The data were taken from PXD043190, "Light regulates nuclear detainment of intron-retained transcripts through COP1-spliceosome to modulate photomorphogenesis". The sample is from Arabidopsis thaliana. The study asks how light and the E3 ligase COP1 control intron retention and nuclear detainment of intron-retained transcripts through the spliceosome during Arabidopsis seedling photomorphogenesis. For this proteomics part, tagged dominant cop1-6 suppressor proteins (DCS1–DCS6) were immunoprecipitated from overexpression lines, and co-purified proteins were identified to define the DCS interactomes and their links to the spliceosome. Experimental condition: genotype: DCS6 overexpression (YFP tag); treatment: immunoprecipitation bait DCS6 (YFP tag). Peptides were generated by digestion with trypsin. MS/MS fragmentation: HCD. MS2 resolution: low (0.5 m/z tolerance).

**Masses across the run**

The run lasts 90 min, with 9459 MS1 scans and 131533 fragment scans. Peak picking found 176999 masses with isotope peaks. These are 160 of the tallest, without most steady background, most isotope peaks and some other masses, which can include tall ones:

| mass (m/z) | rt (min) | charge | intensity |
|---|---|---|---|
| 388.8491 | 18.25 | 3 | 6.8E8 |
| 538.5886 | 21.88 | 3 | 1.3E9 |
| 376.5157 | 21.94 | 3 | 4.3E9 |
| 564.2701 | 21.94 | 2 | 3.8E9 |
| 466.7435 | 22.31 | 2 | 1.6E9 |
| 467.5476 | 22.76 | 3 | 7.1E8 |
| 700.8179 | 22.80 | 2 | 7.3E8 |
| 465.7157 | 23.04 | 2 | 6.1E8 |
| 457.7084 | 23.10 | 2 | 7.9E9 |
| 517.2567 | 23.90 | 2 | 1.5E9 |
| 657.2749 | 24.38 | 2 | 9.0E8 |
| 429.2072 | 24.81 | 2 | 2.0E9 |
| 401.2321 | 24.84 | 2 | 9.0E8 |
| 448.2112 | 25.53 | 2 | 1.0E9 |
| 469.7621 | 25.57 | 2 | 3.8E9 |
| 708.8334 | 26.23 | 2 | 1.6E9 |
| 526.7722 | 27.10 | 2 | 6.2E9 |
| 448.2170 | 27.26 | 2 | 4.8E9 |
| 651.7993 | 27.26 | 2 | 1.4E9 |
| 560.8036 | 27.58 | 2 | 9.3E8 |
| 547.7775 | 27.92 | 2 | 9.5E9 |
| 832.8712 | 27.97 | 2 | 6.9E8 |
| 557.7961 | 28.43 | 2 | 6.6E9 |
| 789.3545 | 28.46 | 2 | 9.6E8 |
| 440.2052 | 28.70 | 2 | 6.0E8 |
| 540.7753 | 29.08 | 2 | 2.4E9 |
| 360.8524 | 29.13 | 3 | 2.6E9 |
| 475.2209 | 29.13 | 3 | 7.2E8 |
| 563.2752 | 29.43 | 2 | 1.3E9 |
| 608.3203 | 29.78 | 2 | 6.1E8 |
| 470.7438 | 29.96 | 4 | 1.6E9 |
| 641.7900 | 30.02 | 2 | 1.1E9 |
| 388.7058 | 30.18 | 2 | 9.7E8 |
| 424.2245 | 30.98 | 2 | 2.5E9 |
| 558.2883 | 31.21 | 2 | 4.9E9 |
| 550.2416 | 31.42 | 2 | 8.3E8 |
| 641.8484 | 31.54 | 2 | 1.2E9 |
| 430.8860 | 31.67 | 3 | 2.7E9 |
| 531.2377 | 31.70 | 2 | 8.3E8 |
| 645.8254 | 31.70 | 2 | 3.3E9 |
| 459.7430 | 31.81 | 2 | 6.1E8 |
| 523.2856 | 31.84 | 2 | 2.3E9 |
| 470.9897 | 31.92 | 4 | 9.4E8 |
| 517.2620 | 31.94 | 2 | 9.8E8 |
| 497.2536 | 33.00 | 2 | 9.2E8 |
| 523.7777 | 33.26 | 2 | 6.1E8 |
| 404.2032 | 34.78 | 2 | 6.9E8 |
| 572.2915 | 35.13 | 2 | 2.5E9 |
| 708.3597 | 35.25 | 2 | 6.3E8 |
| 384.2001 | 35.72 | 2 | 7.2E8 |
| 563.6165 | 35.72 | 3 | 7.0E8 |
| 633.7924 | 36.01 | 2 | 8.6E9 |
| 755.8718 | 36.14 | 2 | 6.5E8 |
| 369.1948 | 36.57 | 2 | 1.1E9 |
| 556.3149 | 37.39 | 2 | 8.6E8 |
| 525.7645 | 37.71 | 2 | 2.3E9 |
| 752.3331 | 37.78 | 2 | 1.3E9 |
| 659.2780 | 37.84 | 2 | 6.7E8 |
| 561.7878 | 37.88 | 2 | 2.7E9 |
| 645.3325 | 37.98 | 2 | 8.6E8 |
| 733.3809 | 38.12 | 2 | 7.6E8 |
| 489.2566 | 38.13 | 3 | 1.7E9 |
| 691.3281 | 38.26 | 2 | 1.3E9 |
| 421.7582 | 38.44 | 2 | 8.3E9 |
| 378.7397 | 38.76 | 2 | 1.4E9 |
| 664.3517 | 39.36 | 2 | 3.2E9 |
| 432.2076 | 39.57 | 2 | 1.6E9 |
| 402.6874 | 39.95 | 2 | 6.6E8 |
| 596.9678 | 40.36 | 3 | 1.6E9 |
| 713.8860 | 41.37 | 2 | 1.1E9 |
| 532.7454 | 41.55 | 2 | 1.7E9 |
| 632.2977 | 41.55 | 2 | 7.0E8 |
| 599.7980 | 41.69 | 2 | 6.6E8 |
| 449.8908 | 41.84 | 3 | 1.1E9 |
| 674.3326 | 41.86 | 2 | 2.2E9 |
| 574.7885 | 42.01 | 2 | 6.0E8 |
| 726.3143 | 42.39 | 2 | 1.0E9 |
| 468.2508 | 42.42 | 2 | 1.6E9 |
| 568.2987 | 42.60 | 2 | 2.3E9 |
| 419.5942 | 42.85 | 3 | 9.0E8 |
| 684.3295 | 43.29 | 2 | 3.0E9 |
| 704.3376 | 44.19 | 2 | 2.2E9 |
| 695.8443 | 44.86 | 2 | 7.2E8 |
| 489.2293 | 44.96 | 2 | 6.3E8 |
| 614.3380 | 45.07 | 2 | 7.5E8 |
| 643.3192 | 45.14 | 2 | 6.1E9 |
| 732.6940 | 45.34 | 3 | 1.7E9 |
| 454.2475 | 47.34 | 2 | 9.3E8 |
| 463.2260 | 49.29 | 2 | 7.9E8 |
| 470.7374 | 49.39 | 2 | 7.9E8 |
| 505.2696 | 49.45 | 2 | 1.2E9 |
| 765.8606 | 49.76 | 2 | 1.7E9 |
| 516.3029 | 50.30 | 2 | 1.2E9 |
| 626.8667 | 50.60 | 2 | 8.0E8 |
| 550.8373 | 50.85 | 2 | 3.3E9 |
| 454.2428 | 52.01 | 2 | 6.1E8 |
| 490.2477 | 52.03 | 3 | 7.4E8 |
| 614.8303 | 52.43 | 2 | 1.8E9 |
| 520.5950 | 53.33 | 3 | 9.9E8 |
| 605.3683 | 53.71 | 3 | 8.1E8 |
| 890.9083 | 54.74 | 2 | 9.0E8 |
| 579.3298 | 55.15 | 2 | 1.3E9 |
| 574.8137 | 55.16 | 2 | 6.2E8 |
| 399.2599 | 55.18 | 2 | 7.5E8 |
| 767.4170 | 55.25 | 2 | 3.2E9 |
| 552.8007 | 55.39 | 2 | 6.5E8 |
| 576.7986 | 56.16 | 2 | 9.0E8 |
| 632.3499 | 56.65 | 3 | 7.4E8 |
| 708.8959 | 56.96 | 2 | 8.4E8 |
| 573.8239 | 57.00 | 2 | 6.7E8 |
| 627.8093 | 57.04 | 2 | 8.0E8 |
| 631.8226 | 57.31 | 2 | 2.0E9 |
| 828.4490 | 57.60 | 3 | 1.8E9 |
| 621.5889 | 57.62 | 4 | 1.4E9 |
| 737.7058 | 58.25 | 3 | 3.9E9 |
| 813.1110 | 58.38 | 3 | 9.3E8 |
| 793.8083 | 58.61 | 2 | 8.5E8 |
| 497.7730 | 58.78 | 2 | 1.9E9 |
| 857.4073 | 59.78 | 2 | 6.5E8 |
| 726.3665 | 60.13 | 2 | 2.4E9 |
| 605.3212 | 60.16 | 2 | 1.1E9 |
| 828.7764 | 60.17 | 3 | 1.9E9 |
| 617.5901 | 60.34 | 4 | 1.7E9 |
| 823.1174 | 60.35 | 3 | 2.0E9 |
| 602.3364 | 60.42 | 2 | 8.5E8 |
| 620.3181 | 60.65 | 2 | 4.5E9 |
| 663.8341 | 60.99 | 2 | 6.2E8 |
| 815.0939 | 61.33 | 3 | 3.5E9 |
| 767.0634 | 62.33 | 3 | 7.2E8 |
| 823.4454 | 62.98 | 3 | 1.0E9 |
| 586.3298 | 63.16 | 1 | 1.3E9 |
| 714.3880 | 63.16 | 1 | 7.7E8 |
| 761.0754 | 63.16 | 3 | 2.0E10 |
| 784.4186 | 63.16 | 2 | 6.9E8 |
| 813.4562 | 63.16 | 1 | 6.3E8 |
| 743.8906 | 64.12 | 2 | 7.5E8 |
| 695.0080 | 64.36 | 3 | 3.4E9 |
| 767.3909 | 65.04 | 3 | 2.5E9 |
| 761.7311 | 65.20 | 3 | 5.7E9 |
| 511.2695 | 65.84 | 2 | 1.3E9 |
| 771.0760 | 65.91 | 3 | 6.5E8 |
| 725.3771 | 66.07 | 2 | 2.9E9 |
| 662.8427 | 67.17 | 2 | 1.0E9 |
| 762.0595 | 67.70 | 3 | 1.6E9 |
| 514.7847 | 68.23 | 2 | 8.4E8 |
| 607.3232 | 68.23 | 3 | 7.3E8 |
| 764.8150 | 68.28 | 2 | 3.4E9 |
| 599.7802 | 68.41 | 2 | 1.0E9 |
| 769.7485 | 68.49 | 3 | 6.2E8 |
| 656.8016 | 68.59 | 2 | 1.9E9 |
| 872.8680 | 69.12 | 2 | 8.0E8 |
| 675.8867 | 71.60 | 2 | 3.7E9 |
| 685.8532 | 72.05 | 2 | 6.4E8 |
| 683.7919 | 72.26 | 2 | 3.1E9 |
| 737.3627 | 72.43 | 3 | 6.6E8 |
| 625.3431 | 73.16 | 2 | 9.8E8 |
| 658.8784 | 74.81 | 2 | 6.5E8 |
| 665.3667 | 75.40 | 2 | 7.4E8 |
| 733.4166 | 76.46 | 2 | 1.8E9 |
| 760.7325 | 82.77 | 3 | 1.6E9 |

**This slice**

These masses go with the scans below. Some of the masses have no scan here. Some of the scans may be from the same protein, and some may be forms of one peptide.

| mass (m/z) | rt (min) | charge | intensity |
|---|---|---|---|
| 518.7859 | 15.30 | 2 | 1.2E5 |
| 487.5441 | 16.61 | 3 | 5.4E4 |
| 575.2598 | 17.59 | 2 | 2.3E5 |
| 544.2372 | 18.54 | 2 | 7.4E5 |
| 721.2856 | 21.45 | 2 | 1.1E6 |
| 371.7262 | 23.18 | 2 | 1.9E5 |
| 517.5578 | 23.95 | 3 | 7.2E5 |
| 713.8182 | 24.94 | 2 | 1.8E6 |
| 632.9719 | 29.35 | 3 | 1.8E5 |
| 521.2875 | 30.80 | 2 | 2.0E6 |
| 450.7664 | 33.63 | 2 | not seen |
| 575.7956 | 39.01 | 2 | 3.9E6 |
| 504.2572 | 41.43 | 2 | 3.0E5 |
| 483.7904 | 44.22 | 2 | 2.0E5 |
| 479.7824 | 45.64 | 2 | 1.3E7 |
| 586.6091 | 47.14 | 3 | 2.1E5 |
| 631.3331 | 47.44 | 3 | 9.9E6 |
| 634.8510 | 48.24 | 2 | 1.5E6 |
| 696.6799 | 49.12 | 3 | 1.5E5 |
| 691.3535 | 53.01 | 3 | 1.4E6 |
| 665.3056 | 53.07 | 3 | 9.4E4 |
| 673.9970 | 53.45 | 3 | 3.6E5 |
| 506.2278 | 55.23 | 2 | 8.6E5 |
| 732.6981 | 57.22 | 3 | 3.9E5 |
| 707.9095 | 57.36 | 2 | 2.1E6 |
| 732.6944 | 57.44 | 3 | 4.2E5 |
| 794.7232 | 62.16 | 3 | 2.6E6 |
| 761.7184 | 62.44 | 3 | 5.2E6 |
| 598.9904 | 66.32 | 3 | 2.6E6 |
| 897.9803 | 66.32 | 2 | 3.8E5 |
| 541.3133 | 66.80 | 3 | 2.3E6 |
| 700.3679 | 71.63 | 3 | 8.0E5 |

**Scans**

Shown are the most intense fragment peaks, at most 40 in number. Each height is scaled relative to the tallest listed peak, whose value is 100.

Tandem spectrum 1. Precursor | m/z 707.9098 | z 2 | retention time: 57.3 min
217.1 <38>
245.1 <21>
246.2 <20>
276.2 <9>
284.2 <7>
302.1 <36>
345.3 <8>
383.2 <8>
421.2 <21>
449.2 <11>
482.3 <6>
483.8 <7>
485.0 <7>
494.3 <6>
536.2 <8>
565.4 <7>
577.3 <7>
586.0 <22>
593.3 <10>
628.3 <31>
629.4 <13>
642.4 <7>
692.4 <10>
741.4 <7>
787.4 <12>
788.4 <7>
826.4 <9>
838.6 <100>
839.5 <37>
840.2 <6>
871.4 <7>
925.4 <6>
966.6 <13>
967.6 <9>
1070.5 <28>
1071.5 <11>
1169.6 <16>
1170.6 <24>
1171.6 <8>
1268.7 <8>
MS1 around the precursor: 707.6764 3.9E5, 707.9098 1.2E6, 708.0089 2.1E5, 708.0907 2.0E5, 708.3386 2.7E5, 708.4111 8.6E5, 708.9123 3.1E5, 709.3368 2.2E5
Peaks accounted for: 246.2 y2 +VK, 345.3 y3 +V, 628.3 y6 +PAD, 741.4 y7 +L, 838.6 y8 +P, 966.6 y9 +K, 483.8 y9^2+, 1170.6 y11 +GF, 586.0 y11^2+, 642.4 y12^2+ +L, 245.1 b2 +ML, 302.1 b3 +G, 449.2 b4 +F, 577.3 b5 +K, 787.4 b7 +PL, 1070.5 b10 +PAD, 1169.6 b11 +V, 1268.7 b12 +V, 284.2 b3-H2O, 217.1 a2, 421.2 a4, 629.4 y6 iso1, 788.4 b7 iso1, 839.5 y8 iso1, 967.6 y9 iso1, 1071.5 b10 iso1, 1171.6 y11 iso1
Candidate sequences:
1. MLGFKPLPADVVK - very high

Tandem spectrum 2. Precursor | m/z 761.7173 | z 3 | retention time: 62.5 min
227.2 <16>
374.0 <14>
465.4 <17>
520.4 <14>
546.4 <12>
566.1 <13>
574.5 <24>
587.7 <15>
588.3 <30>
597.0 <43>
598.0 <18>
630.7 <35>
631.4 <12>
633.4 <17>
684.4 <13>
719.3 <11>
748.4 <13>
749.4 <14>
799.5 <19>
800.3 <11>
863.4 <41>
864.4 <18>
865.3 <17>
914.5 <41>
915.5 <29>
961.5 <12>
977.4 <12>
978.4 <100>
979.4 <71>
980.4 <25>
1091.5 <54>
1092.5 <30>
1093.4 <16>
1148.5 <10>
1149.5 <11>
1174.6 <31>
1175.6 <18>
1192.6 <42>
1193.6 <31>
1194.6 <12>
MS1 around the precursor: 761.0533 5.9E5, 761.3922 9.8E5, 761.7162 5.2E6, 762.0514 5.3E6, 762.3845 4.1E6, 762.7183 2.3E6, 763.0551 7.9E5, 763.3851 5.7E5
Peaks accounted for: 719.3 y5, 546.4 b10^2+ or y8^2+, 587.7 y9-H2O^2+ or b11-H2O^2+, 597.0 b11^2+ or y9^2+, 978.4 b9 or b17^2+, 1192.6 y9 or b11
Candidate sequences:
1. TLGNSQYTLLTFQPYKVM(ox)Y - high

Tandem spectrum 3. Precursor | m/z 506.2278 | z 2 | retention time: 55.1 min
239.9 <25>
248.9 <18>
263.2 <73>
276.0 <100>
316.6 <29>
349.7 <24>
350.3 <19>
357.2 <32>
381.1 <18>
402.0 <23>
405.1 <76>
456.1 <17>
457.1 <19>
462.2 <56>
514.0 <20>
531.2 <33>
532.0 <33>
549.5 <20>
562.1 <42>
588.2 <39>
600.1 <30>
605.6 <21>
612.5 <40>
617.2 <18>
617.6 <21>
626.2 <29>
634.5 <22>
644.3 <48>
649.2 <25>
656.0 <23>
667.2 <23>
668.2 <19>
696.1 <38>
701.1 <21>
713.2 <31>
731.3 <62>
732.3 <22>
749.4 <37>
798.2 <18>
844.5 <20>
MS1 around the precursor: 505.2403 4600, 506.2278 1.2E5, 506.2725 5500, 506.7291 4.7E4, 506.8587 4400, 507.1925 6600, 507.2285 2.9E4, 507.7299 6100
Peaks accounted for: none made
Candidate sequences: unknown

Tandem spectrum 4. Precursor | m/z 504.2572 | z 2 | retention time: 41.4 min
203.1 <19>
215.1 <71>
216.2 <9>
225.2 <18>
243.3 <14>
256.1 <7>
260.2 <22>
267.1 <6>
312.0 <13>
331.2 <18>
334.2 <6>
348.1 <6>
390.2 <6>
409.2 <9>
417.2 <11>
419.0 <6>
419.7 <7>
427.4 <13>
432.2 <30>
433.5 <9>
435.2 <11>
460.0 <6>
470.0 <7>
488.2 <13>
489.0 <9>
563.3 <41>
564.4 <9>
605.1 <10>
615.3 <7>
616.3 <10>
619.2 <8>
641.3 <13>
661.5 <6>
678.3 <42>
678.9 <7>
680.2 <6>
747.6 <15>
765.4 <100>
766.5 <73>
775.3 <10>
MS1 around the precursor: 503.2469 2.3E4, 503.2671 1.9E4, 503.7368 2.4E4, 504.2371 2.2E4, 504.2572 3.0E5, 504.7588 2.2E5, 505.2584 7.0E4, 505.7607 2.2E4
Peaks accounted for: 260.2 y2 +IK, 331.2 y3 +A, 432.2 y4 +T, 563.3 y5 +M, 678.3 y6 +D, 765.4 y7 +S, 225.2 b2-H2O, 312.0 b3-H2O, 215.1 a2, 417.2 a4, 564.4 y5 iso1
Candidate sequences:
1. ELSDMTAIK - very high

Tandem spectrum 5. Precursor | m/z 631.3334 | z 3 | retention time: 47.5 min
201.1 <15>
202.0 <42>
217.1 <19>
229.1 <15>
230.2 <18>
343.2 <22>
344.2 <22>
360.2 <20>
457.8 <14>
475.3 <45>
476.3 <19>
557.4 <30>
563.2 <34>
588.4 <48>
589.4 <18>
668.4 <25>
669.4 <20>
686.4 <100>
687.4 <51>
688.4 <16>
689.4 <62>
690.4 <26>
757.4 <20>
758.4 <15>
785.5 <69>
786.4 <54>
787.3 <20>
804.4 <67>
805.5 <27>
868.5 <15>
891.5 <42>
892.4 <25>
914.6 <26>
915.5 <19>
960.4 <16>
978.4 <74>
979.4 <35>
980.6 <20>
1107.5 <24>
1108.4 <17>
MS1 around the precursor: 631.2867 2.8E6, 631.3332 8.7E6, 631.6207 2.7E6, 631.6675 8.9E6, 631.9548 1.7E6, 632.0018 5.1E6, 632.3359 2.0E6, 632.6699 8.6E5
Peaks accounted for: 360.2 y3 +NVK, 475.3 y4 +D, 588.4 y5 +I, 689.4 y6 +T, 804.4 y7 +D, 891.5 y8 +S, 978.4 y9 +S, 1107.5 y10 +E, 230.2 b2 +KT, 343.2 b3 +I, 557.4 b5 +TL, 686.4 b6 +E, 344.2 b6^2+, 785.5 b7 +V, 914.6 b8 +E, 457.8 b8^2+, 202.0 a2, 229.1 y2-NH3 or y4-H2O^2+, 668.4 b6-H2O or y12^2+, 476.3 y4 iso1, 589.4 y5 iso1, 687.4 b6 iso1, 690.4 y6 iso1, 805.5 y7 iso1, 892.4 y8 iso1, 915.5 b8 iso1, 979.4 y9 iso1, 1108.4 y10 iso1
Candidate sequences:
1. KTITLEVESSDTIDNVK - very high

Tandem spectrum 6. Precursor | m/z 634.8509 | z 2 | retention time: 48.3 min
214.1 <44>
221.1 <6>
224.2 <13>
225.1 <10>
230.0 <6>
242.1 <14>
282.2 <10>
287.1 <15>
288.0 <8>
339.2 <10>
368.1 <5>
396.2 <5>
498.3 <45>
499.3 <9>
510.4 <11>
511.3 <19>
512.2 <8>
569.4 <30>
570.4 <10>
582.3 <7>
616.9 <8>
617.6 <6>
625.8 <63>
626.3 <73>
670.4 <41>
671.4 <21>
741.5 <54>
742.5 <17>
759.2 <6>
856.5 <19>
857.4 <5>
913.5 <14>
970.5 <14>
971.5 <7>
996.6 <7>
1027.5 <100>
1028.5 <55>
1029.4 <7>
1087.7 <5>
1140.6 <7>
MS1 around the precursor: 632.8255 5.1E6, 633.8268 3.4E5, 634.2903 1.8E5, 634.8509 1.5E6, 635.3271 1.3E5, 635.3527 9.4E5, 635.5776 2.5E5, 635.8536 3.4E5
Peaks accounted for: 498.3 y4, 569.4 y5 +A, 670.4 y6 +T, 741.5 y7 +A, 856.5 y8 +D, 913.5 y9 +G, 970.5 y10 +G, 1027.5 y11 +G, 1140.6 y12 +L, 242.1 b2 +QL, 224.2 b2-H2O, 282.2 b3-NH3, 339.2 b4-NH3, 396.2 b5-NH3, 582.3 b7-NH3, 214.1 a2, 625.8 parent-H2O^2+, 499.3 y4 iso1, 570.4 y5 iso1, 671.4 y6 iso1, 742.5 y7 iso1, 857.4 y8 iso1, 971.5 y10 iso1, 1028.5 y11 iso1
Candidate sequences:
1. QLGGGDATAPLLR - very high

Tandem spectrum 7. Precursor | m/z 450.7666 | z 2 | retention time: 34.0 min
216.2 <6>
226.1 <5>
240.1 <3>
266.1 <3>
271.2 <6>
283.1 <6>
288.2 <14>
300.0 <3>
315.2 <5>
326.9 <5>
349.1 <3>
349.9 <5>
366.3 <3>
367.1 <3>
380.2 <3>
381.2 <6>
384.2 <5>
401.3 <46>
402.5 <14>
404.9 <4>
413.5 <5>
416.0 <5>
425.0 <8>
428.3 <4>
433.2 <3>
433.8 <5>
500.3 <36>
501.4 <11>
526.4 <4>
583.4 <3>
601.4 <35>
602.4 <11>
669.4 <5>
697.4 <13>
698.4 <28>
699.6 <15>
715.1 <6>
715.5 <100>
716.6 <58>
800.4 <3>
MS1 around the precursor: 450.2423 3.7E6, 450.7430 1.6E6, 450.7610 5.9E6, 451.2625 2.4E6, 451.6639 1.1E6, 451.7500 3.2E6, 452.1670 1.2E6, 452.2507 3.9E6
Peaks accounted for: 288.2 y2 +LR, 401.3 y3 +L, 500.3 y4 +V, 601.4 y5 +T, 715.5 y6 +N, 300.0 b3 +GQN, 271.2 y2-NH3, 583.4 y5-H2O, 697.4 y6-H2O, 283.1 b3-NH3, 698.4 y6-NH3 or a7, 402.5 y3 iso1, 501.4 y4 iso1, 602.4 y5 iso1, 716.6 y6 iso1
Candidate sequences:
1. GQNTVLLR - very high

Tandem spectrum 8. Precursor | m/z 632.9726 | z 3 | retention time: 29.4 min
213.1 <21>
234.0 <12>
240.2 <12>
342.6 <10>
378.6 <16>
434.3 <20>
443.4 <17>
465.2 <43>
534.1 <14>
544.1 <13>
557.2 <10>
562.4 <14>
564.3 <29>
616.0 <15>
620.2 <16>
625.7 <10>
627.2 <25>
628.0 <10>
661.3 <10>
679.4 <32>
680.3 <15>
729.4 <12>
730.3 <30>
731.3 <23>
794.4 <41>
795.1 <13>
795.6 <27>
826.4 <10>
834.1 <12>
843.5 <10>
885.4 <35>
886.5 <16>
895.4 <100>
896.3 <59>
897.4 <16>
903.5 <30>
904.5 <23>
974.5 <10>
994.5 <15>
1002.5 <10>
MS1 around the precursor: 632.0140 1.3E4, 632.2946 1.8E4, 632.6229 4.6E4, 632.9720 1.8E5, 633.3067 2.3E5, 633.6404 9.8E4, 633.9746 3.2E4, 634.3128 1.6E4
Peaks accounted for: 465.2 y5, 564.3 y6 +V, 679.4 y7 +D, 794.4 y8 +D, 895.4 y9 +T, 994.5 y10 +V, 562.4 y17^3+, 213.1 b2 +VI, 729.4 b7, 903.5 b9 +SS, 1002.5 b10 +V, 661.3 y7-H2O, 443.4 b9-H2O^2+, 627.2 parent-H2O^3+, 680.3 y7 iso1, 896.3 y9 iso1
Candidate sequences:
1. VIEKN(deam)GSSSVTDDVSGSSK - high

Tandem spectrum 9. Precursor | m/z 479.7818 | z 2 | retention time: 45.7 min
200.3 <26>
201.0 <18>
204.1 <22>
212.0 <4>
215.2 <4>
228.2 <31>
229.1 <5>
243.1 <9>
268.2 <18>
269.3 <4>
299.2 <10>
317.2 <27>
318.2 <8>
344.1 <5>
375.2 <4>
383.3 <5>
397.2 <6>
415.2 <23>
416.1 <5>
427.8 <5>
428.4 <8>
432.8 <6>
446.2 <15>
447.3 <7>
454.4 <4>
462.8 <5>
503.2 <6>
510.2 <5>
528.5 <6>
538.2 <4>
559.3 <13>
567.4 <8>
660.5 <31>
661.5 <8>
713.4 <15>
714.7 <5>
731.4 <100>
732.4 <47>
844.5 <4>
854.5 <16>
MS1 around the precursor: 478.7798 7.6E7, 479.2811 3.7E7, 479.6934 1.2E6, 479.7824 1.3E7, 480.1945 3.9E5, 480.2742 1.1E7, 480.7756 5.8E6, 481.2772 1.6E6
Peaks accounted for: 204.1 y2 +GK, 317.2 y3 +L, 446.2 y4 +E, 559.3 y5 +I, 660.5 y6 +T, 731.4 y7 +A, 844.5 y8 +I, 228.2 b2 +NI, 299.2 b3 +A, 713.4 y7-H2O, 383.3 b4-NH3, 661.5 y6 iso1, 732.4 y7 iso1
Candidate sequences:
1. NIATIELGK - very high

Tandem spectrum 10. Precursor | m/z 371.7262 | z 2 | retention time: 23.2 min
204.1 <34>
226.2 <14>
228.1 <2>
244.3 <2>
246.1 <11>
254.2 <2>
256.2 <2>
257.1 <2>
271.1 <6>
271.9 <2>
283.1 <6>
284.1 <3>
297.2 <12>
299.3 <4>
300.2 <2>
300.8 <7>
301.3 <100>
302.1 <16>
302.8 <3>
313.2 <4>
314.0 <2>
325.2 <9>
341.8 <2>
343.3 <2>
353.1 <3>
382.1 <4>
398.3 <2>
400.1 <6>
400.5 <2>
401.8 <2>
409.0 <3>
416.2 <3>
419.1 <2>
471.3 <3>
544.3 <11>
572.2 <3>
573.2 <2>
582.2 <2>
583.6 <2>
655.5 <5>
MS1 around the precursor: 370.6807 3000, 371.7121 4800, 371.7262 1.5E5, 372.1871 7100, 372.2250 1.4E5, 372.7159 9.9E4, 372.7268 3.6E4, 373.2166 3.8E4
Peaks accounted for: 204.1 y2 +GK, 301.3 y3 +P, 400.1 y4 +V, 471.3 y5 +A, 572.2 y6 +T, 343.3 b4, 283.1 y3-H2O, 254.2 b3-H2O, 325.2 b4-H2O
Candidate sequences:
1. VATAVPGK - very high

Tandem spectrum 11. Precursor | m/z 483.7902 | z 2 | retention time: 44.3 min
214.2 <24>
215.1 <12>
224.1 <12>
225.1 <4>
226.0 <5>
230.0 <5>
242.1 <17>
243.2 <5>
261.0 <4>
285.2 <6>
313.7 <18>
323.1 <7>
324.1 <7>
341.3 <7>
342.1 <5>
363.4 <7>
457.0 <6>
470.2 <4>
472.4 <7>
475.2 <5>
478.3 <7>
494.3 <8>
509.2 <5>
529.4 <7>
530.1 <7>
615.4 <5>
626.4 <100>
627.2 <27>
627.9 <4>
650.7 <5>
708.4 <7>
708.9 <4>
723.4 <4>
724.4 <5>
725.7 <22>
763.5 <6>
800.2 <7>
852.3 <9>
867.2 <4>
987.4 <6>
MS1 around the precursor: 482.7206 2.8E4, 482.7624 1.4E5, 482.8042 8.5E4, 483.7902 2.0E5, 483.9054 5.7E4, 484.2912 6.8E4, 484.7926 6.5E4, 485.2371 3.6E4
Peaks accounted for: 472.4 y4, 529.4 y5 +G, 626.4 y6 +P, 313.7 y6^2+, 725.7 y7 +V, 363.4 y7^2+, 242.1 b2 +QL, 341.3 b3 +V, 708.4 y7-NH3, 224.1 b2-H2O, 324.1 b3-NH3, 478.3 b5-NH3, 214.2 a2, 627.2 y6 iso1
Candidate sequences:
1. QLVPGSPLR - high

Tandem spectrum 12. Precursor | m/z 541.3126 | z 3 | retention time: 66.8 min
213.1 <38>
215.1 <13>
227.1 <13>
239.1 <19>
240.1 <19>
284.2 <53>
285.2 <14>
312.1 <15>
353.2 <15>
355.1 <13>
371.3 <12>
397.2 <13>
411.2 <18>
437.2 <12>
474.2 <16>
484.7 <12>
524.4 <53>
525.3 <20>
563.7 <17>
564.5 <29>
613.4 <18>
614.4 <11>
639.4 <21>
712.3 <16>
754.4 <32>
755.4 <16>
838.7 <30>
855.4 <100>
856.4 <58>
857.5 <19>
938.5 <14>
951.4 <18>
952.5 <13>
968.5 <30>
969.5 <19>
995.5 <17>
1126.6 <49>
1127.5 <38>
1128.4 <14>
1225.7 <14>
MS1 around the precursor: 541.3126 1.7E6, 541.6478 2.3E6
Peaks accounted for: 411.2 y3 +RVH, 524.4 y4 +L, 639.4 y5 +D, 754.4 y6 +D, 855.4 y7 +T, 968.5 y8 +I, 484.7 y8^2+, 1126.6 y10 +GT, 563.7 y10^2+, 1225.7 y11 +V, 613.4 y11^2+, 284.2 b3 +IAV, 397.2 b4 +L, 951.4 y8-NH3, 525.3 y4 iso1, 755.4 y6 iso1, 856.4 y7 iso1, 952.5 y8-NH3 iso1, 969.5 y8 iso1, 1127.5 y10 iso1
Candidate sequences:
1. IAVLVGTITDDLRVH - very high

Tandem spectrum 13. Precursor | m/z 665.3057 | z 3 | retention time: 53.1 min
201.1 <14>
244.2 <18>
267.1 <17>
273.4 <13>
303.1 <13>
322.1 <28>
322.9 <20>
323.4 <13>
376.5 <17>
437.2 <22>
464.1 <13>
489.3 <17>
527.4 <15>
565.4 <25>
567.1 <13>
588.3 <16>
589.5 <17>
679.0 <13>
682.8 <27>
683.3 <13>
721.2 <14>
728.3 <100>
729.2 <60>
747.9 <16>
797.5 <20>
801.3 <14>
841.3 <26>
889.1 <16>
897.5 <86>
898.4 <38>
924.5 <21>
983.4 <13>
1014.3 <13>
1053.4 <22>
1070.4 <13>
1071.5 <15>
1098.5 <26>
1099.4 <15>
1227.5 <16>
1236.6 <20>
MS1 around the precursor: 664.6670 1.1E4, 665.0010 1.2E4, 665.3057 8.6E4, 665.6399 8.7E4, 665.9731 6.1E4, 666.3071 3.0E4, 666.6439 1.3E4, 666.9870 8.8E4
Peaks accounted for: 322.1 y2 +FR, 437.2 y3 +D, 728.3 y5 +YQ, 924.5 y7 +PV, 1098.5 y9 +SS, 1227.5 y10 +E, 682.8 y11^2+ +H, 897.5 y14^2+ +NWE, 201.1 b2 +SI, 983.4 b8, 1070.4 b9 +S, 1053.4 b9-NH3, 729.2 y5 iso1, 1099.4 y9 iso1
Candidate sequences:
1. SINWEHESSPVYQDFR - very high

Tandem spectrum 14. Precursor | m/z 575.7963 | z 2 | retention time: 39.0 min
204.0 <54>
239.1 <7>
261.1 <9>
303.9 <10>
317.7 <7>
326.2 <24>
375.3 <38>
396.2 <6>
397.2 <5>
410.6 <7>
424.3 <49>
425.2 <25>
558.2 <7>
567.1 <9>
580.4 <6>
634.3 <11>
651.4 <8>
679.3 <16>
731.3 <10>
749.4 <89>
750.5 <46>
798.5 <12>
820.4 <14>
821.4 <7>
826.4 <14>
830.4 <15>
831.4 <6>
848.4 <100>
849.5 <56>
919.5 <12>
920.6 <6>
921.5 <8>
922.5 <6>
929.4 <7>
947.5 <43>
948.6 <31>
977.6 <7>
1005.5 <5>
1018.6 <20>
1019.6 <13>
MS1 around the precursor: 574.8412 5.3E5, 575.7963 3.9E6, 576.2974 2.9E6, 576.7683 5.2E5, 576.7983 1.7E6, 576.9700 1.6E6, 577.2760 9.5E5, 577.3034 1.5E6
Peaks accounted for: 204.0 y2 +AN, 239.1 b2 +HT, 424.3 b4 +GQ, 261.1 b5^2+ +P, 634.3 b6 +L, 317.7 b6^2+, 749.4 b7 +D, 375.3 b7^2+, 848.4 b8 +V, 947.5 b9 +V, 1018.6 b10 +A, 731.3 b7-H2O, 830.4 b8-H2O, 929.4 b9-H2O, 396.2 a4, 919.5 a9, 567.1 parent-H2O^2+, 750.5 b7 iso1, 849.5 b8 iso1, 948.6 b9 iso1, 1019.6 b10 iso1
Candidate sequences:
1. HTGQPLDVVAN - very high

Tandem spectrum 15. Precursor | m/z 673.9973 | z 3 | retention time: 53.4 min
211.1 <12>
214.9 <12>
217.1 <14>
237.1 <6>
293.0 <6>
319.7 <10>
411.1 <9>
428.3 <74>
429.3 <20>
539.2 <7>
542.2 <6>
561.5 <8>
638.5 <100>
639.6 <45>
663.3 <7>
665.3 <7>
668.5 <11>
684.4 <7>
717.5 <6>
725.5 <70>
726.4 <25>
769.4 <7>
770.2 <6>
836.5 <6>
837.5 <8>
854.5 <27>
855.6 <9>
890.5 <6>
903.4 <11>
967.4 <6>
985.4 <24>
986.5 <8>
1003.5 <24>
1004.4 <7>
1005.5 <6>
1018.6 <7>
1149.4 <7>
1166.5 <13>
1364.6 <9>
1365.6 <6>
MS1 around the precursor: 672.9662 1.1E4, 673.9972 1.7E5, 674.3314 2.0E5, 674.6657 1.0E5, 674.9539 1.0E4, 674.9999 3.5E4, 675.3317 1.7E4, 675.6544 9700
Peaks accounted for: 428.3 y4, 214.9 y4^2+, 638.5 y6 +PL, 319.7 y6^2+, 725.5 y7 +S, 854.5 y8 +E, 217.1 b2 +SE, 1003.5 b9, 1166.5 b10 +Y, 837.5 y8-NH3, 985.4 b9-H2O, 1364.6 b12-H2O, 429.3 y4 iso1, 639.6 y6 iso1, 726.4 y7 iso1, 855.6 y8 iso1, 986.5 b9-H2O iso1, 1004.4 b9 iso1
Candidate sequences:
1. SESINHSFTYESPLPVGR - high

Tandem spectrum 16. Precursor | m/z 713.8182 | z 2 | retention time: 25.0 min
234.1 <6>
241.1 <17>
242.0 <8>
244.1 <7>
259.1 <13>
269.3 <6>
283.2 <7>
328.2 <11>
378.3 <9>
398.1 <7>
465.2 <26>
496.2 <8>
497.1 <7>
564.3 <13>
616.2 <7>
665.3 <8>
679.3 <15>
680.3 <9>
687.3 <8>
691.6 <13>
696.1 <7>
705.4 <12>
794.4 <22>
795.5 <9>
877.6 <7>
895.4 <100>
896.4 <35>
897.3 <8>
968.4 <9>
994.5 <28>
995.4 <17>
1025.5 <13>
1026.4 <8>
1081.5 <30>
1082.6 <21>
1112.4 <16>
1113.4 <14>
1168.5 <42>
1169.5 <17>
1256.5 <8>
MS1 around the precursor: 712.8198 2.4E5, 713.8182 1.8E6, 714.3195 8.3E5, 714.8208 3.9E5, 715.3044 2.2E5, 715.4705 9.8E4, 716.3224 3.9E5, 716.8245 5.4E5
Relative to scan 8, this peptide measures about 470.27 Da lighter. The peaks in common include that scan's y5, y6, y7, y8, y9 and y10. Moved by the same mass: scan 8's b7 to 259.1 (b3 here).
Peaks accounted for: 234.1 y2 +SK, 378.3 y4 +GS, 465.2 y5 +S, 564.3 y6 +V, 679.3 y7 +D, 794.4 y8 +D, 895.4 y9 +T, 994.5 y10 +V, 1081.5 y11 +S, 1168.5 y12 +S, 259.1 b3 +NGS, 241.1 b3-H2O, 328.2 b4-H2O, 616.2 b7-NH3, 680.3 y7 iso1, 795.5 y8 iso1, 896.4 y9 iso1, 995.4 y10 iso1, 1082.6 y11 iso1, 1169.5 y12 iso1
Candidate sequences:
1. NGSSSVTDDVSGSSK - very high

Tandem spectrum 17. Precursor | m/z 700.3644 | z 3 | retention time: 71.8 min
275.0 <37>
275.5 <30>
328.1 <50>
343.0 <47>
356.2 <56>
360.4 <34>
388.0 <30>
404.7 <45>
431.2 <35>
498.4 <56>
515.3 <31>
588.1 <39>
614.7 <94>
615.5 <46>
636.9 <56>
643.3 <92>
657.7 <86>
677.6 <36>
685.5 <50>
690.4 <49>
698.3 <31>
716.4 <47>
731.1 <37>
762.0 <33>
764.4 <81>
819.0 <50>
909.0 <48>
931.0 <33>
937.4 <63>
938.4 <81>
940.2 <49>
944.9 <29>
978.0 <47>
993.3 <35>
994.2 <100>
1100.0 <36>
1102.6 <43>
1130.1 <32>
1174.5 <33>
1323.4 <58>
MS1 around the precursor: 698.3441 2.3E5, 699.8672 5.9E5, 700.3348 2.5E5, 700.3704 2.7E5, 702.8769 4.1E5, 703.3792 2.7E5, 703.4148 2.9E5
Peaks accounted for: 275.0 y2 +QK, 388.0 y3 +I, 588.1 y5 +EA, 716.4 y6 +Q, 614.7 y10^2+, 937.4 y16^2+, 993.3 y17^2+ +L, 498.4 b5
Candidate sequences:
1. ILGVDEPFHFLDQEAIQK - very high

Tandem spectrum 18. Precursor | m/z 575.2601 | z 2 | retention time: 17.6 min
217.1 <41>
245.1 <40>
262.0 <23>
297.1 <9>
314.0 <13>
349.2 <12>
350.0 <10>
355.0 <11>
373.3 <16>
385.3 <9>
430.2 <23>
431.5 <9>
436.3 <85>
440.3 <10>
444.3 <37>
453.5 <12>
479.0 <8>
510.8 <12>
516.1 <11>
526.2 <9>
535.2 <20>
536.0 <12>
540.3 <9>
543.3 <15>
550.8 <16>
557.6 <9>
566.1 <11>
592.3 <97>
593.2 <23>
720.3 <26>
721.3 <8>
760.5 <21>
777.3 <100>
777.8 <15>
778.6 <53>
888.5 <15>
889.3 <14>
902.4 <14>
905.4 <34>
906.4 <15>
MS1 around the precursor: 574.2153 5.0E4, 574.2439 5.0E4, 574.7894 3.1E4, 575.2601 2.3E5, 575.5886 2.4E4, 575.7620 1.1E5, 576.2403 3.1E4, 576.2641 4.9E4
Peaks accounted for: 262.0 y2 +SR, 349.2 y3 +S, 436.3 y4 +S, 535.2 y5 +V, 592.3 y6 +G, 720.3 y7 +Q, 777.3 y8 +G, 905.4 y9 +Q, 453.5 y9^2+, 245.1 b2 +DE, 373.3 b3 +Q, 430.2 b4 +G, 355.0 b3-H2O, 540.3 b5-H2O, 217.1 a2, 888.5 b9 or y9-NH3, 566.1 parent-H2O^2+, 593.2 y6 iso1, 721.3 y7 iso1, 906.4 y9 iso1
Candidate sequences:
1. DEQGQGVSSSR - very high

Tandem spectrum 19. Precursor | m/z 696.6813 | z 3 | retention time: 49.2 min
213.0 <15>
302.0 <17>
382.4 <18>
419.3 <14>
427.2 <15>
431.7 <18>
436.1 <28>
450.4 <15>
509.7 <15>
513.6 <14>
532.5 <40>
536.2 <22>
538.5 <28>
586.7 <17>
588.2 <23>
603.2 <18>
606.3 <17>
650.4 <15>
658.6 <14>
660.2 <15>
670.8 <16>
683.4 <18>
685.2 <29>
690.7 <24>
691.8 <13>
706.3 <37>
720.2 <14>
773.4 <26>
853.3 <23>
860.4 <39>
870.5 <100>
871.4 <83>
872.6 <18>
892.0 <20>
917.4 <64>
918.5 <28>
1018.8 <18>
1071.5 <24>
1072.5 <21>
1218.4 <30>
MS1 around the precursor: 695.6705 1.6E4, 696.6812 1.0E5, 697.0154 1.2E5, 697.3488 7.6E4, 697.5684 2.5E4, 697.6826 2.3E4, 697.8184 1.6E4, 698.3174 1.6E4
Peaks accounted for: 419.3 y4, 532.5 y5 +I, 660.2 y6 +Q, 773.4 y7 +L, 870.5 y8 +P, 436.1 y8^2+, 586.7 y11^2+ +PGF, 706.3 b8, 860.4 b10 +PG, 917.4 b11 +G, 1071.5 b13 +PG, 536.2 b13^2+, 1218.4 b14 +F, 658.6 b15^2+ +P, 427.2 b5-H2O, 450.4 b11-H2O^2+, 690.7 parent-H2O^3+, 918.5 b11 iso1, 1072.5 b13 iso1
Candidate sequences:
1. RSSGGM(ox)GGPGGPGFPLQIGQSK - high

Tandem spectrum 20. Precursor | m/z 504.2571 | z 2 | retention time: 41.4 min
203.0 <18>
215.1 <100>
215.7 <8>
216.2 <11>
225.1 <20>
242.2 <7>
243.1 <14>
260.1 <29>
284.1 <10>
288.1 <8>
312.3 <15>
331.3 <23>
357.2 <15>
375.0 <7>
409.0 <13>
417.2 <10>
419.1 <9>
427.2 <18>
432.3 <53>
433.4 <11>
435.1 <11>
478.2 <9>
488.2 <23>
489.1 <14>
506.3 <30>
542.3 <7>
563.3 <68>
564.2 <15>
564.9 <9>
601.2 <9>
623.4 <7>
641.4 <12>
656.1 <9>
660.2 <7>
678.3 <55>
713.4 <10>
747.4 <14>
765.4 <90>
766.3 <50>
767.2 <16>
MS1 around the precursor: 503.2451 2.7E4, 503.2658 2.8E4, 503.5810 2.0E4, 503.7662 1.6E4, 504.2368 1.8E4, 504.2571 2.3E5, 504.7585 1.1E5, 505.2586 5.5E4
The same precursor as scan 4 and at about the same time. The peaks in common include that scan's y2, y3, y4, y5, y6 and y7.
Peaks accounted for: 260.1 y2 +IK, 331.3 y3 +A, 432.3 y4 +T, 563.3 y5 +M, 678.3 y6 +D, 765.4 y7 +S, 243.1 b2 +EL, 242.2 y2-H2O, 747.4 y7-H2O, 225.1 b2-H2O, 427.2 b4-H2O, 215.1 a2, 417.2 a4, 433.4 y4 iso1, 564.2 y5 iso1, 766.3 y7 iso1
Candidate sequences:
1. ELSDMTAIK - very high

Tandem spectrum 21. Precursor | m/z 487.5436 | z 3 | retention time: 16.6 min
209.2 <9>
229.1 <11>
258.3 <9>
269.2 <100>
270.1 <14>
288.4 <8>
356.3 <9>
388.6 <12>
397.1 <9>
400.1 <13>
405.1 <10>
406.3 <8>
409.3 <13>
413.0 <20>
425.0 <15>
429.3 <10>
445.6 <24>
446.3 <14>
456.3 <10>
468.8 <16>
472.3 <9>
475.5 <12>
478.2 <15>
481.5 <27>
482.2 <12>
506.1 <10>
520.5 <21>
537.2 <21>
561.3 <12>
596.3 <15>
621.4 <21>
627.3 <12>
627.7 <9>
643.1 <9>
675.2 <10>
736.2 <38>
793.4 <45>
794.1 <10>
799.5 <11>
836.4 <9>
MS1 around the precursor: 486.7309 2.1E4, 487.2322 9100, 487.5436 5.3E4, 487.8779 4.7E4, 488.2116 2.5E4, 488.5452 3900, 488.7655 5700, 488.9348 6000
Peaks accounted for: 405.1 y3 +TER, 506.1 y4 +T, 621.4 y5 +D, 736.2 y6 +D, 793.4 y7 +G, 397.1 y7^2+, 537.2 b4, 269.2 b4^2+, 478.2 b8^2+
Candidate sequences:
1. HRQDMGDDTTER - very high

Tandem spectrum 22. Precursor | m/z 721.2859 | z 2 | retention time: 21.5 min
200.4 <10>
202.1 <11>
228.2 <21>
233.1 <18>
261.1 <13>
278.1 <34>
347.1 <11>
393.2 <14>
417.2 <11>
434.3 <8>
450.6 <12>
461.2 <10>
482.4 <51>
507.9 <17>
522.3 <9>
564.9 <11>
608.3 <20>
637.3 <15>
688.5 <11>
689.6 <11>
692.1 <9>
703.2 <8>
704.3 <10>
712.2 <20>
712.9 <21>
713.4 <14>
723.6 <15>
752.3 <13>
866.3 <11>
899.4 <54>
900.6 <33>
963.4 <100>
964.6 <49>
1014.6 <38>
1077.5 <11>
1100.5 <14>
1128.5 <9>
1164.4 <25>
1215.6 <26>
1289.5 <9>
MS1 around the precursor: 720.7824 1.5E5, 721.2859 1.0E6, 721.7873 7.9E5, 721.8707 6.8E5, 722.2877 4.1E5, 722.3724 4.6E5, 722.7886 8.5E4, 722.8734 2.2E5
Peaks accounted for: 393.2 y3 +AM(ox)R, 637.3 y5 +ED, 752.3 y6 +D, 866.3 y7 +N, 963.4 y8 +P, 482.4 y8^2+, 1077.5 y9 +N, 1164.4 y10 +S, 278.1 b2 +YN, 261.1 b2-NH3, 347.1 b3-H2O, 461.2 b4-H2O, 712.2 parent-H2O^2+, 964.6 y8 iso1
Candidate sequences:
1. YNSNPNDEDAM(ox)R - very high

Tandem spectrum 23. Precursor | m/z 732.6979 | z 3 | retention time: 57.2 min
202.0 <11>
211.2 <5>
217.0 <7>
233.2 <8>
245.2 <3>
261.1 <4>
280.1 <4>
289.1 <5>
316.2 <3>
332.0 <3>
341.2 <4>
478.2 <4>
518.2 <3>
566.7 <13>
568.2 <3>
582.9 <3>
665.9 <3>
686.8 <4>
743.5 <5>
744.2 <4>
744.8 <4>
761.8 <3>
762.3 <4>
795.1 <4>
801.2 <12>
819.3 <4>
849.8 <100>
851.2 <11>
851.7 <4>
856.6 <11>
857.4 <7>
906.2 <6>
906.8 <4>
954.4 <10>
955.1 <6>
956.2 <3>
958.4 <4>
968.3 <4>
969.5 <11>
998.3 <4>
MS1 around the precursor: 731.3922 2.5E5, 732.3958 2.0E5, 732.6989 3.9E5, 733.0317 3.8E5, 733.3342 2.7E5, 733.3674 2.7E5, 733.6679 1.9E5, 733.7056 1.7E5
Peaks accounted for: 518.2 y4, 856.6 y7 +PLK, 686.8 y12^2+, 743.5 y13^2+ +L, 801.2 y14^2+ +D, 849.8 y15^2+ +P, 566.7 y15^3+, 906.2 y16^2+ +L, 998.3 y18^2+ +SP, 202.0 b2 +SN, 289.1 b3 +S, 261.1 a3, 954.4 y17^2+ or b18^2+
Candidate sequences:
1. SNSPLPDLGDENTPLKEVDR - very high

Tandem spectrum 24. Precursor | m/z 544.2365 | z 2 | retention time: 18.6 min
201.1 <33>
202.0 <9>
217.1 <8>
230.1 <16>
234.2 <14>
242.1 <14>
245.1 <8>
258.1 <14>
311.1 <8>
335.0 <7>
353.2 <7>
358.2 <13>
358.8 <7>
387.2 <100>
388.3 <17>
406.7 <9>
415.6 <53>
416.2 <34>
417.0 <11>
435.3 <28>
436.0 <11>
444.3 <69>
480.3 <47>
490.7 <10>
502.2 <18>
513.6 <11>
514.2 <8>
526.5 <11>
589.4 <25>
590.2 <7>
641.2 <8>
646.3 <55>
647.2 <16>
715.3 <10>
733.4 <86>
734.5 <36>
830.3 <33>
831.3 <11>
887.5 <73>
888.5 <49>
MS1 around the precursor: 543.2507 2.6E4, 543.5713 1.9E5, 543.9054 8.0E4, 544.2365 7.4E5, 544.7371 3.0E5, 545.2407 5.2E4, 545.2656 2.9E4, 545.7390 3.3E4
Peaks accounted for: 387.2 y3 +PDR, 502.2 y4 +D, 589.4 y5 +S, 646.3 y6 +G, 733.4 y7 +S, 830.3 y8 +P, 415.6 y8^2+, 887.5 y9 +G, 444.3 y9^2+, 201.1 b2 +AE, 258.1 b3 +G, 715.3 y7-H2O, 358.2 y7-H2O^2+, 406.7 y8-H2O^2+, 435.3 y9-H2O^2+, 230.1 a3, 388.3 y3 iso1, 590.2 y5 iso1, 647.2 y6 iso1, 734.5 y7 iso1, 831.3 y8 iso1, 888.5 y9 iso1
Candidate sequences:
1. AEGPSGSDPDR - very high

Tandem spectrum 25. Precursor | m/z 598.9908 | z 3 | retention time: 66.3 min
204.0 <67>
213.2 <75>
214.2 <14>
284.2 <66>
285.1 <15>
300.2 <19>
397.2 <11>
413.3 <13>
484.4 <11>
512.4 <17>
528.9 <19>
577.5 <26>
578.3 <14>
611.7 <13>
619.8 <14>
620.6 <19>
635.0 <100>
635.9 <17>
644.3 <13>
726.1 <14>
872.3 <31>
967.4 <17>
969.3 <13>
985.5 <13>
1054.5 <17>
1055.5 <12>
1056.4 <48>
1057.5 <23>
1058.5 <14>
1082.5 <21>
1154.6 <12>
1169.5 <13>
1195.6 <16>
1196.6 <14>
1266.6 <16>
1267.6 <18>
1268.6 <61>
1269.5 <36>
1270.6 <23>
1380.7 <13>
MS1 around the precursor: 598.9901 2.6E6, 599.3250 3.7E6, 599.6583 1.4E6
Peaks accounted for: 204.0 y2 +AN, 213.2 b2 +VL, 284.2 b3 +A, 397.2 b4 +I, 512.4 b5 +D, 1154.6 b10, 1268.6 b11 +N, 635.0 b11^2+, 300.2 y3-NH3, 413.3 y4-NH3, 1266.6 y11-NH3, 1380.7 y12-H2O, 1269.5 b11 iso1
Candidate sequences:
1. VLAIDIDEERNPILAN - very high

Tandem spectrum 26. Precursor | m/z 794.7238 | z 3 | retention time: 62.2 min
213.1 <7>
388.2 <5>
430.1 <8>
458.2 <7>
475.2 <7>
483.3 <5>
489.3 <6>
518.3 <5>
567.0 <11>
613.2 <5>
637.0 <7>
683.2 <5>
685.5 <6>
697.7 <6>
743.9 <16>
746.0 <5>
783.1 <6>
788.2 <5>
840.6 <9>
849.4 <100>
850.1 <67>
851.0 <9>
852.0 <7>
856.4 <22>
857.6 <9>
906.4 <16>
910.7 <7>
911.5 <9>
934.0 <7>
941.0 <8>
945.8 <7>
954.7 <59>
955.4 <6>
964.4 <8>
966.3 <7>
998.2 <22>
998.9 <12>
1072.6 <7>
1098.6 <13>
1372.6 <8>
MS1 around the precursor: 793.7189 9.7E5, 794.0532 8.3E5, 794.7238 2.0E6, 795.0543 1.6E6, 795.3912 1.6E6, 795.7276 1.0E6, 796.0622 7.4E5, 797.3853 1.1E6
Compared with scan 23, the neutral mass is about 186.08 Da heavier. Recurring here: that scan's y4, y7, y15^2+, y15^3+, y16^2+ and y18^2+. Shifted by that mass: that scan's b2 to 388.2 (b3 here), b3 to 475.2 (b4 here).
Peaks accounted for: 518.3 y4, 856.4 y7 +PLK, 1372.6 y12, 849.4 y15^2+ +PDL, 567.0 y15^3+, 906.4 y16^2+ +L, 954.7 y17^2+ +P, 637.0 y17^3+, 998.2 y18^2+ +S, 1098.6 y20^2+ +SN, 388.2 b3 +WSN, 475.2 b4 +S, 685.5 b6 +PL, 840.6 y15-H2O^2+, 857.6 y7 iso1
Candidate sequences:
1. WSNSPLPDLGDENTPLKEVDR - high

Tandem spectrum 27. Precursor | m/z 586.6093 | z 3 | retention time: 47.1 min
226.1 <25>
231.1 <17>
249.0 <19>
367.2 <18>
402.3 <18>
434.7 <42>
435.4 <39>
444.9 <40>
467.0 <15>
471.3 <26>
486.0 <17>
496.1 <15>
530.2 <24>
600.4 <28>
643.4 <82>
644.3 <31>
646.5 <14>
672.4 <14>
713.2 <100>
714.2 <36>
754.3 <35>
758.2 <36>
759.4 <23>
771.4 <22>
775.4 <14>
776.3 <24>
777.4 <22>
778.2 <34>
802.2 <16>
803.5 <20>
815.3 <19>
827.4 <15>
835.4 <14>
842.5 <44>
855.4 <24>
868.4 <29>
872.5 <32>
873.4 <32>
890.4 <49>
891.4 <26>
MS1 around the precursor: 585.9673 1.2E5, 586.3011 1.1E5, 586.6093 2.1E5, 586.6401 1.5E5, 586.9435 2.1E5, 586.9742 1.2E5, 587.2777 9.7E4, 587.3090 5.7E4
Peaks accounted for: 367.2 y3 +GYK, 496.1 y4 +E, 643.4 y5 +F, 771.4 y6 +Q, 868.4 y7 +P, 434.7 y7^2+, 815.3 y13^2+, 776.3 b6, 890.4 b7 +N, 530.2 b4-H2O, 249.0 a2 or y4^2+, 644.3 y5 iso1, 891.4 b7 iso1
Candidate sequences:
1. EFDRIDNPQFEGYK - very high

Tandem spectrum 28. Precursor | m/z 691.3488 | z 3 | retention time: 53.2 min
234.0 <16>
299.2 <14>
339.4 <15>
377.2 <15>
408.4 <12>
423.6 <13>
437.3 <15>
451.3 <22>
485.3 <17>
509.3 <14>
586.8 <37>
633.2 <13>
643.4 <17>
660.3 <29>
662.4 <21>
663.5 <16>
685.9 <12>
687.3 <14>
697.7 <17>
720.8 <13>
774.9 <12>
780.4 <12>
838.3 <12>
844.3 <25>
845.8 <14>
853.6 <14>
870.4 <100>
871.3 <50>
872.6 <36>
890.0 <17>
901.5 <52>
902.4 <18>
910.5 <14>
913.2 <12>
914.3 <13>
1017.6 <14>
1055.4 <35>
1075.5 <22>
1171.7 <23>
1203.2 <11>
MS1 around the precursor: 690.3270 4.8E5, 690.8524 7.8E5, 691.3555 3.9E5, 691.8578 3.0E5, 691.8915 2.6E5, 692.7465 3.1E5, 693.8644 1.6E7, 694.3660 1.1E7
Compared with scan 19, the neutral mass is about 16.00 Da lighter. Recurring here: that scan's y6, y8 and y11^2+. Moved by the same mass: scan 19's b10 to 844.3, b11 to 901.5, b13 to 1055.4.
Peaks accounted for: 234.0 y2 +SK, 660.3 y6, 870.4 y8 +PL, 1017.6 y9 +F, 509.3 y9^2+, 1171.7 y11 +PG, 586.8 y11^2+, 720.8 y15^2+, 633.2 b7, 844.3 b10 +GPG, 901.5 b11 +G, 451.3 b11^2+, 1055.4 b13 +PG, 643.4 y13^2+ or y6-NH3, 871.3 y8 iso1, 902.4 b11 iso1
Candidate sequences:
1. RSSGGMGGPGGPGFPLQIGQSK - high

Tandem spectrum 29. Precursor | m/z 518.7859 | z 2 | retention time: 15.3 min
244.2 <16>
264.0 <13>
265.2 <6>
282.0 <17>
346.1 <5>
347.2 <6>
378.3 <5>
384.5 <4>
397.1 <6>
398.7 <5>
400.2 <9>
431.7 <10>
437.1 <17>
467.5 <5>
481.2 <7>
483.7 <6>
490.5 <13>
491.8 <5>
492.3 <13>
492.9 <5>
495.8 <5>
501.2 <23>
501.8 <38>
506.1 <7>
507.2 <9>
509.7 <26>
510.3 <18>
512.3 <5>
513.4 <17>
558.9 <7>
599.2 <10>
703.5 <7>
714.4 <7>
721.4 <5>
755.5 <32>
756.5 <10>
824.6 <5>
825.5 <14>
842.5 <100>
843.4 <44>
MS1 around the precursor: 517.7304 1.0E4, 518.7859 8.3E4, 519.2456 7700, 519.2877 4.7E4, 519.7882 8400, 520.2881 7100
Peaks accounted for: 244.2 y2 +PK, 400.2 y3 +R, 513.4 y4 +L, 755.5 y6 +NQ, 842.5 y7 +S, 490.5 y8^2+ +H, 282.0 b3 +GHS, 824.6 y7-H2O, 825.5 y7-NH3, 264.0 b3-H2O, 506.1 b5-H2O, 507.2 b5-NH3, 509.7 parent-H2O^2+, 756.5 y6 iso1, 843.4 y7 iso1
Candidate sequences:
1. GHSNQLRPK - very high

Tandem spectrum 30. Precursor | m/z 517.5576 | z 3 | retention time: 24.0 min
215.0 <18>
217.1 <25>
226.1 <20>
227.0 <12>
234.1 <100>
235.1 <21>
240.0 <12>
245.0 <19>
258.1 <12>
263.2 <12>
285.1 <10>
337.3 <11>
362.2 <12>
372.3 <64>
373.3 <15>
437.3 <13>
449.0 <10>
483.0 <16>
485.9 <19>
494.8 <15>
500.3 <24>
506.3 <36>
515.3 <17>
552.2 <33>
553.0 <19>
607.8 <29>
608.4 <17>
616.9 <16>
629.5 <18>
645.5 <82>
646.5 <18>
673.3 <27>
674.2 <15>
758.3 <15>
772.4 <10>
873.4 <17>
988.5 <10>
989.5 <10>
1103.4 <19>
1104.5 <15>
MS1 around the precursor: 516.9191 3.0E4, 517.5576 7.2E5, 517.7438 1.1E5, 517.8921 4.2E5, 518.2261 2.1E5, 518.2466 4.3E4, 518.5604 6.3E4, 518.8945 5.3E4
Peaks accounted for: 372.3 y3 +PQK, 500.3 y4 +K, 629.5 y5 +E, 758.3 y6 +E, 873.4 y7 +D, 437.3 y7^2+, 988.5 y8 +D, 494.8 y8^2+, 1103.4 y9 +D, 552.2 y9^2+, 616.9 y10^2+ +E, 645.5 y11^2+ +G, 485.9 y8-H2O^2+, 607.8 y10-H2O^2+, 245.0 b2-NH3, 234.1 a2, 373.3 y3 iso1, 1104.5 y9 iso1
Candidate sequences:
1. NFGEDDDEEKPQK - very high

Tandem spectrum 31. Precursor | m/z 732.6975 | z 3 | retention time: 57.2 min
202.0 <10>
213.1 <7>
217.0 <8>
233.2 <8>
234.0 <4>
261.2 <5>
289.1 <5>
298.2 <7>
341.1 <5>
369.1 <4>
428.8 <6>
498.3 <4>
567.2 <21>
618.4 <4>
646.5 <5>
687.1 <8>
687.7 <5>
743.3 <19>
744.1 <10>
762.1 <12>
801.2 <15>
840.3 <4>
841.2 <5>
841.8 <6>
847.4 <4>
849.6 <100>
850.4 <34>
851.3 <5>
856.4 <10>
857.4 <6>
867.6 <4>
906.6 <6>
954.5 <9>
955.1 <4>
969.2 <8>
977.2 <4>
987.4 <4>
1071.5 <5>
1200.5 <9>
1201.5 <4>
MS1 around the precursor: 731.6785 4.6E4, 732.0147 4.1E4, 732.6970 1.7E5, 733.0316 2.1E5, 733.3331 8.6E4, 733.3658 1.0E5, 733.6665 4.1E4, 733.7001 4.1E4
The same precursor as scan 23 and at about the same time. Shared peaks include that scan's b2, b3, y7, y12^2+, y13^2+, y14^2+ and y15^2+.
Peaks accounted for: 856.4 y7, 428.8 y7^2+, 1071.5 y9 +NT, 1200.5 y10 +E, 687.1 y12^2+ +GD, 743.3 y13^2+ +L, 801.2 y14^2+ +D, 849.6 y15^2+ +P, 202.0 b2 +SN, 289.1 b3 +S, 369.1 b4-NH3, 261.2 a3, 954.5 y17^2+ or b18^2+, 857.4 y7 iso1, 1201.5 y10 iso1
Candidate sequences:
1. SNSPLPDLGDENTPLKEVDR - very high

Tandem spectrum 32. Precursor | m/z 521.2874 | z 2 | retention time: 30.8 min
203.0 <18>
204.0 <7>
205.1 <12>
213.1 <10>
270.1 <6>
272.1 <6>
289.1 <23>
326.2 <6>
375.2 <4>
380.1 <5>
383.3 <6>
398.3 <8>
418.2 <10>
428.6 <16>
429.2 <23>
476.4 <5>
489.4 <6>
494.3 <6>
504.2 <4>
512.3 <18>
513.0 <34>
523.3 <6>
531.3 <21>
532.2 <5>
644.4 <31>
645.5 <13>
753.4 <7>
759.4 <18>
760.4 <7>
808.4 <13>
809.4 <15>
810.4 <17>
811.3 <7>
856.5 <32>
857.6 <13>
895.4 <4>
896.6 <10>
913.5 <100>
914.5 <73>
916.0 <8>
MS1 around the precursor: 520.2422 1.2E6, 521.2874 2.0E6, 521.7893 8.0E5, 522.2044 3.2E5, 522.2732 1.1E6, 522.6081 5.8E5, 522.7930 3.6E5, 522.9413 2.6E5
Peaks accounted for: 289.1 y2 +NR, 418.2 y3 +E, 531.3 y4 +L, 644.4 y5 +L, 759.4 y6 +D, 856.5 y7 +P, 913.5 y8 +G, 398.3 b4, 753.4 b7 +LLE, 272.1 y2-NH3, 895.4 y8-H2O, 494.3 b5-NH3, 512.3 parent-H2O^2+, 532.2 y4 iso1, 645.5 y5 iso1, 760.4 y6 iso1, 857.6 y7 iso1, 914.5 y8 iso1
Candidate sequences:
1. KGPDLLENR - very high

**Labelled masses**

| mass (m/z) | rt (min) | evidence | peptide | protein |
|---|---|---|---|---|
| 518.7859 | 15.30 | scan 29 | GHSNQLRPK | RPL40A |
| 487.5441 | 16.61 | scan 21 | HRQDMGDDTTER | LOH3 |
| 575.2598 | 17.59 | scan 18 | DEQGQGVSSSR | FTSH8 |
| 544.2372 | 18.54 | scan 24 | AEGPSGSDPDR | GLYK |
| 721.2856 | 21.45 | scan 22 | YNSNPNDEDAM(ox)R | HSP90-6 |
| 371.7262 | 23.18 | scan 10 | VATAVPGK | Uncharacterized protein (A0A178UFW7) |
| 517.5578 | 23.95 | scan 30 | NFGEDDDEEKPQK | RPN10 |
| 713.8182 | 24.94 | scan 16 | NGSSSVTDDVSGSSK | hypothetical protein (A0A7G2EWY0) |
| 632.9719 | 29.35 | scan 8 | VIEKN(deam)GSSSVTDDVSGSSK | hypothetical protein (A0A7G2EWY0) |
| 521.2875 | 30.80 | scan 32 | KGPDLLENR | Cellulose synthase (A0A7G2F7Q9) |
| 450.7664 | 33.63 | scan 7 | GQNTVLLR | RPL18B (or a close relative) |
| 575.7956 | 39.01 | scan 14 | HTGQPLDVVAN | CLPP2 |
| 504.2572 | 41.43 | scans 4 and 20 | ELSDMTAIK | HAM1 |
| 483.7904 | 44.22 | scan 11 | QLVPGSPLR | SEC16B |
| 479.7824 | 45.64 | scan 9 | NIATIELGK | HAM1 |
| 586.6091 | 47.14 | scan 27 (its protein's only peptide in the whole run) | EFDRIDNPQFEGYK | CRY1 (rests on one peptide) |
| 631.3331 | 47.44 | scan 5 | KTITLEVESSDTIDNVK | RPL40A (or a close relative) |
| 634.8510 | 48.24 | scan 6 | QLGGGDATAPLLR | ASPG1 |
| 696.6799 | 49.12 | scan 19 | RSSGGM(ox)GGPGGPGFPLQIGQSK | FTSH8 |
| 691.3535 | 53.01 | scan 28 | RSSGGMGGPGGPGFPLQIGQSK | FTSH8 |
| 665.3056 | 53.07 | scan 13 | SINWEHESSPVYQDFR | LOH3 |
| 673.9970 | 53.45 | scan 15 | SESINHSFTYESPLPVGR | PAF1 (or a close relative) |
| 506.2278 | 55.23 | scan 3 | not assigned | - |
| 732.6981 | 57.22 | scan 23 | SNSPLPDLGDENTPLKEVDR | Uncharacterized protein (A0A178UFW7) |
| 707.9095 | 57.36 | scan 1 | MLGFKPLPADVVK | GLYK |
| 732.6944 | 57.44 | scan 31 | SNSPLPDLGDENTPLKEVDR | Uncharacterized protein (A0A178UFW7) |
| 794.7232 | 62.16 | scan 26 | WSNSPLPDLGDENTPLKEVDR | Uncharacterized protein (A0A178UFW7) |
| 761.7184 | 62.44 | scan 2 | TLGNSQYTLLTFQPYKVM(ox)Y | SEC16B |
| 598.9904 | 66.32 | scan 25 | VLAIDIDEERNPILAN | GLYK |
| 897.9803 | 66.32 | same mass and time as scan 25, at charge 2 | VLAIDIDEERNPILAN | GLYK |
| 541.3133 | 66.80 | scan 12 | IAVLVGTITDDLRVH | RPL18B (or a close relative) |
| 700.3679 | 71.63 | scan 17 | ILGVDEPFHFLDQEAIQK | PAF1 |

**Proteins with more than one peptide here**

- Scans 1, 24 and 25: 3 peptides of D-glycerate 3-kinase, chloroplastic (GLYK, Q944I4). These scans cover residues 336-348 and 430-456 of its 456 residues.
- Scans 2 and 11: 2 peptides of Protein transport protein SEC16B homolog (SEC16B, Q9FGK8). These scans cover residues 747-755 and 888-906 of its 1361 residues.
- Scans 4, 9 and 20: 2 peptides of Histone acetyltransferase of the MYST family 1 (HAM1, Q9FLF7). These scans cover residues 173-181 and 379-387 of its 445 residues.
- Scans 5 and 29: 2 peptides of Ubiquitin-ribosomal protein eL40z fusion protein (RPL40A, B9DHA6). These scans cover residues 11-27 and 116-124 of its 128 residues. 1 of the peptides could also come from a close relative.
- Scans 7 and 12: 2 peptides of Large ribosomal subunit protein eL18y (RPL18B, P42791). These scans cover residues 78-92 and 132-139 of its 187 residues. Each could also come from a close relative.
- Scans 8 and 16: 2 peptides of hypothetical protein (AT9943_LOCUS15482, A0A7G2EWY0). These scans cover residues 493-511 of its 875 residues.
- Scans 10, 23, 26 and 31: 3 peptides of Uncharacterized protein (AXX17_At5g05610, A0A178UFW7). These scans cover residues 211-231 and 633-640 of its 663 residues.
- Scans 13 and 21: 2 peptides of Ceramide synthase 1 LOH3 (LOH3, Q6NQI8). These scans cover residues 9-24 and 57-68 of its 308 residues.
- Scans 15 and 17: 2 peptides of Proteasome subunit alpha type-1-A (PAF1, P34066). These scans cover residues 90-107 and 213-230 of its 278 residues. 1 of the peptides could also come from a close relative.
- Scans 18, 19 and 28: 2 peptides of ATP-dependent zinc metalloprotease FTSH 8, chloroplastic (FTSH8, Q8W585). These scans cover residues 74-84 and 185-206 of its 685 residues.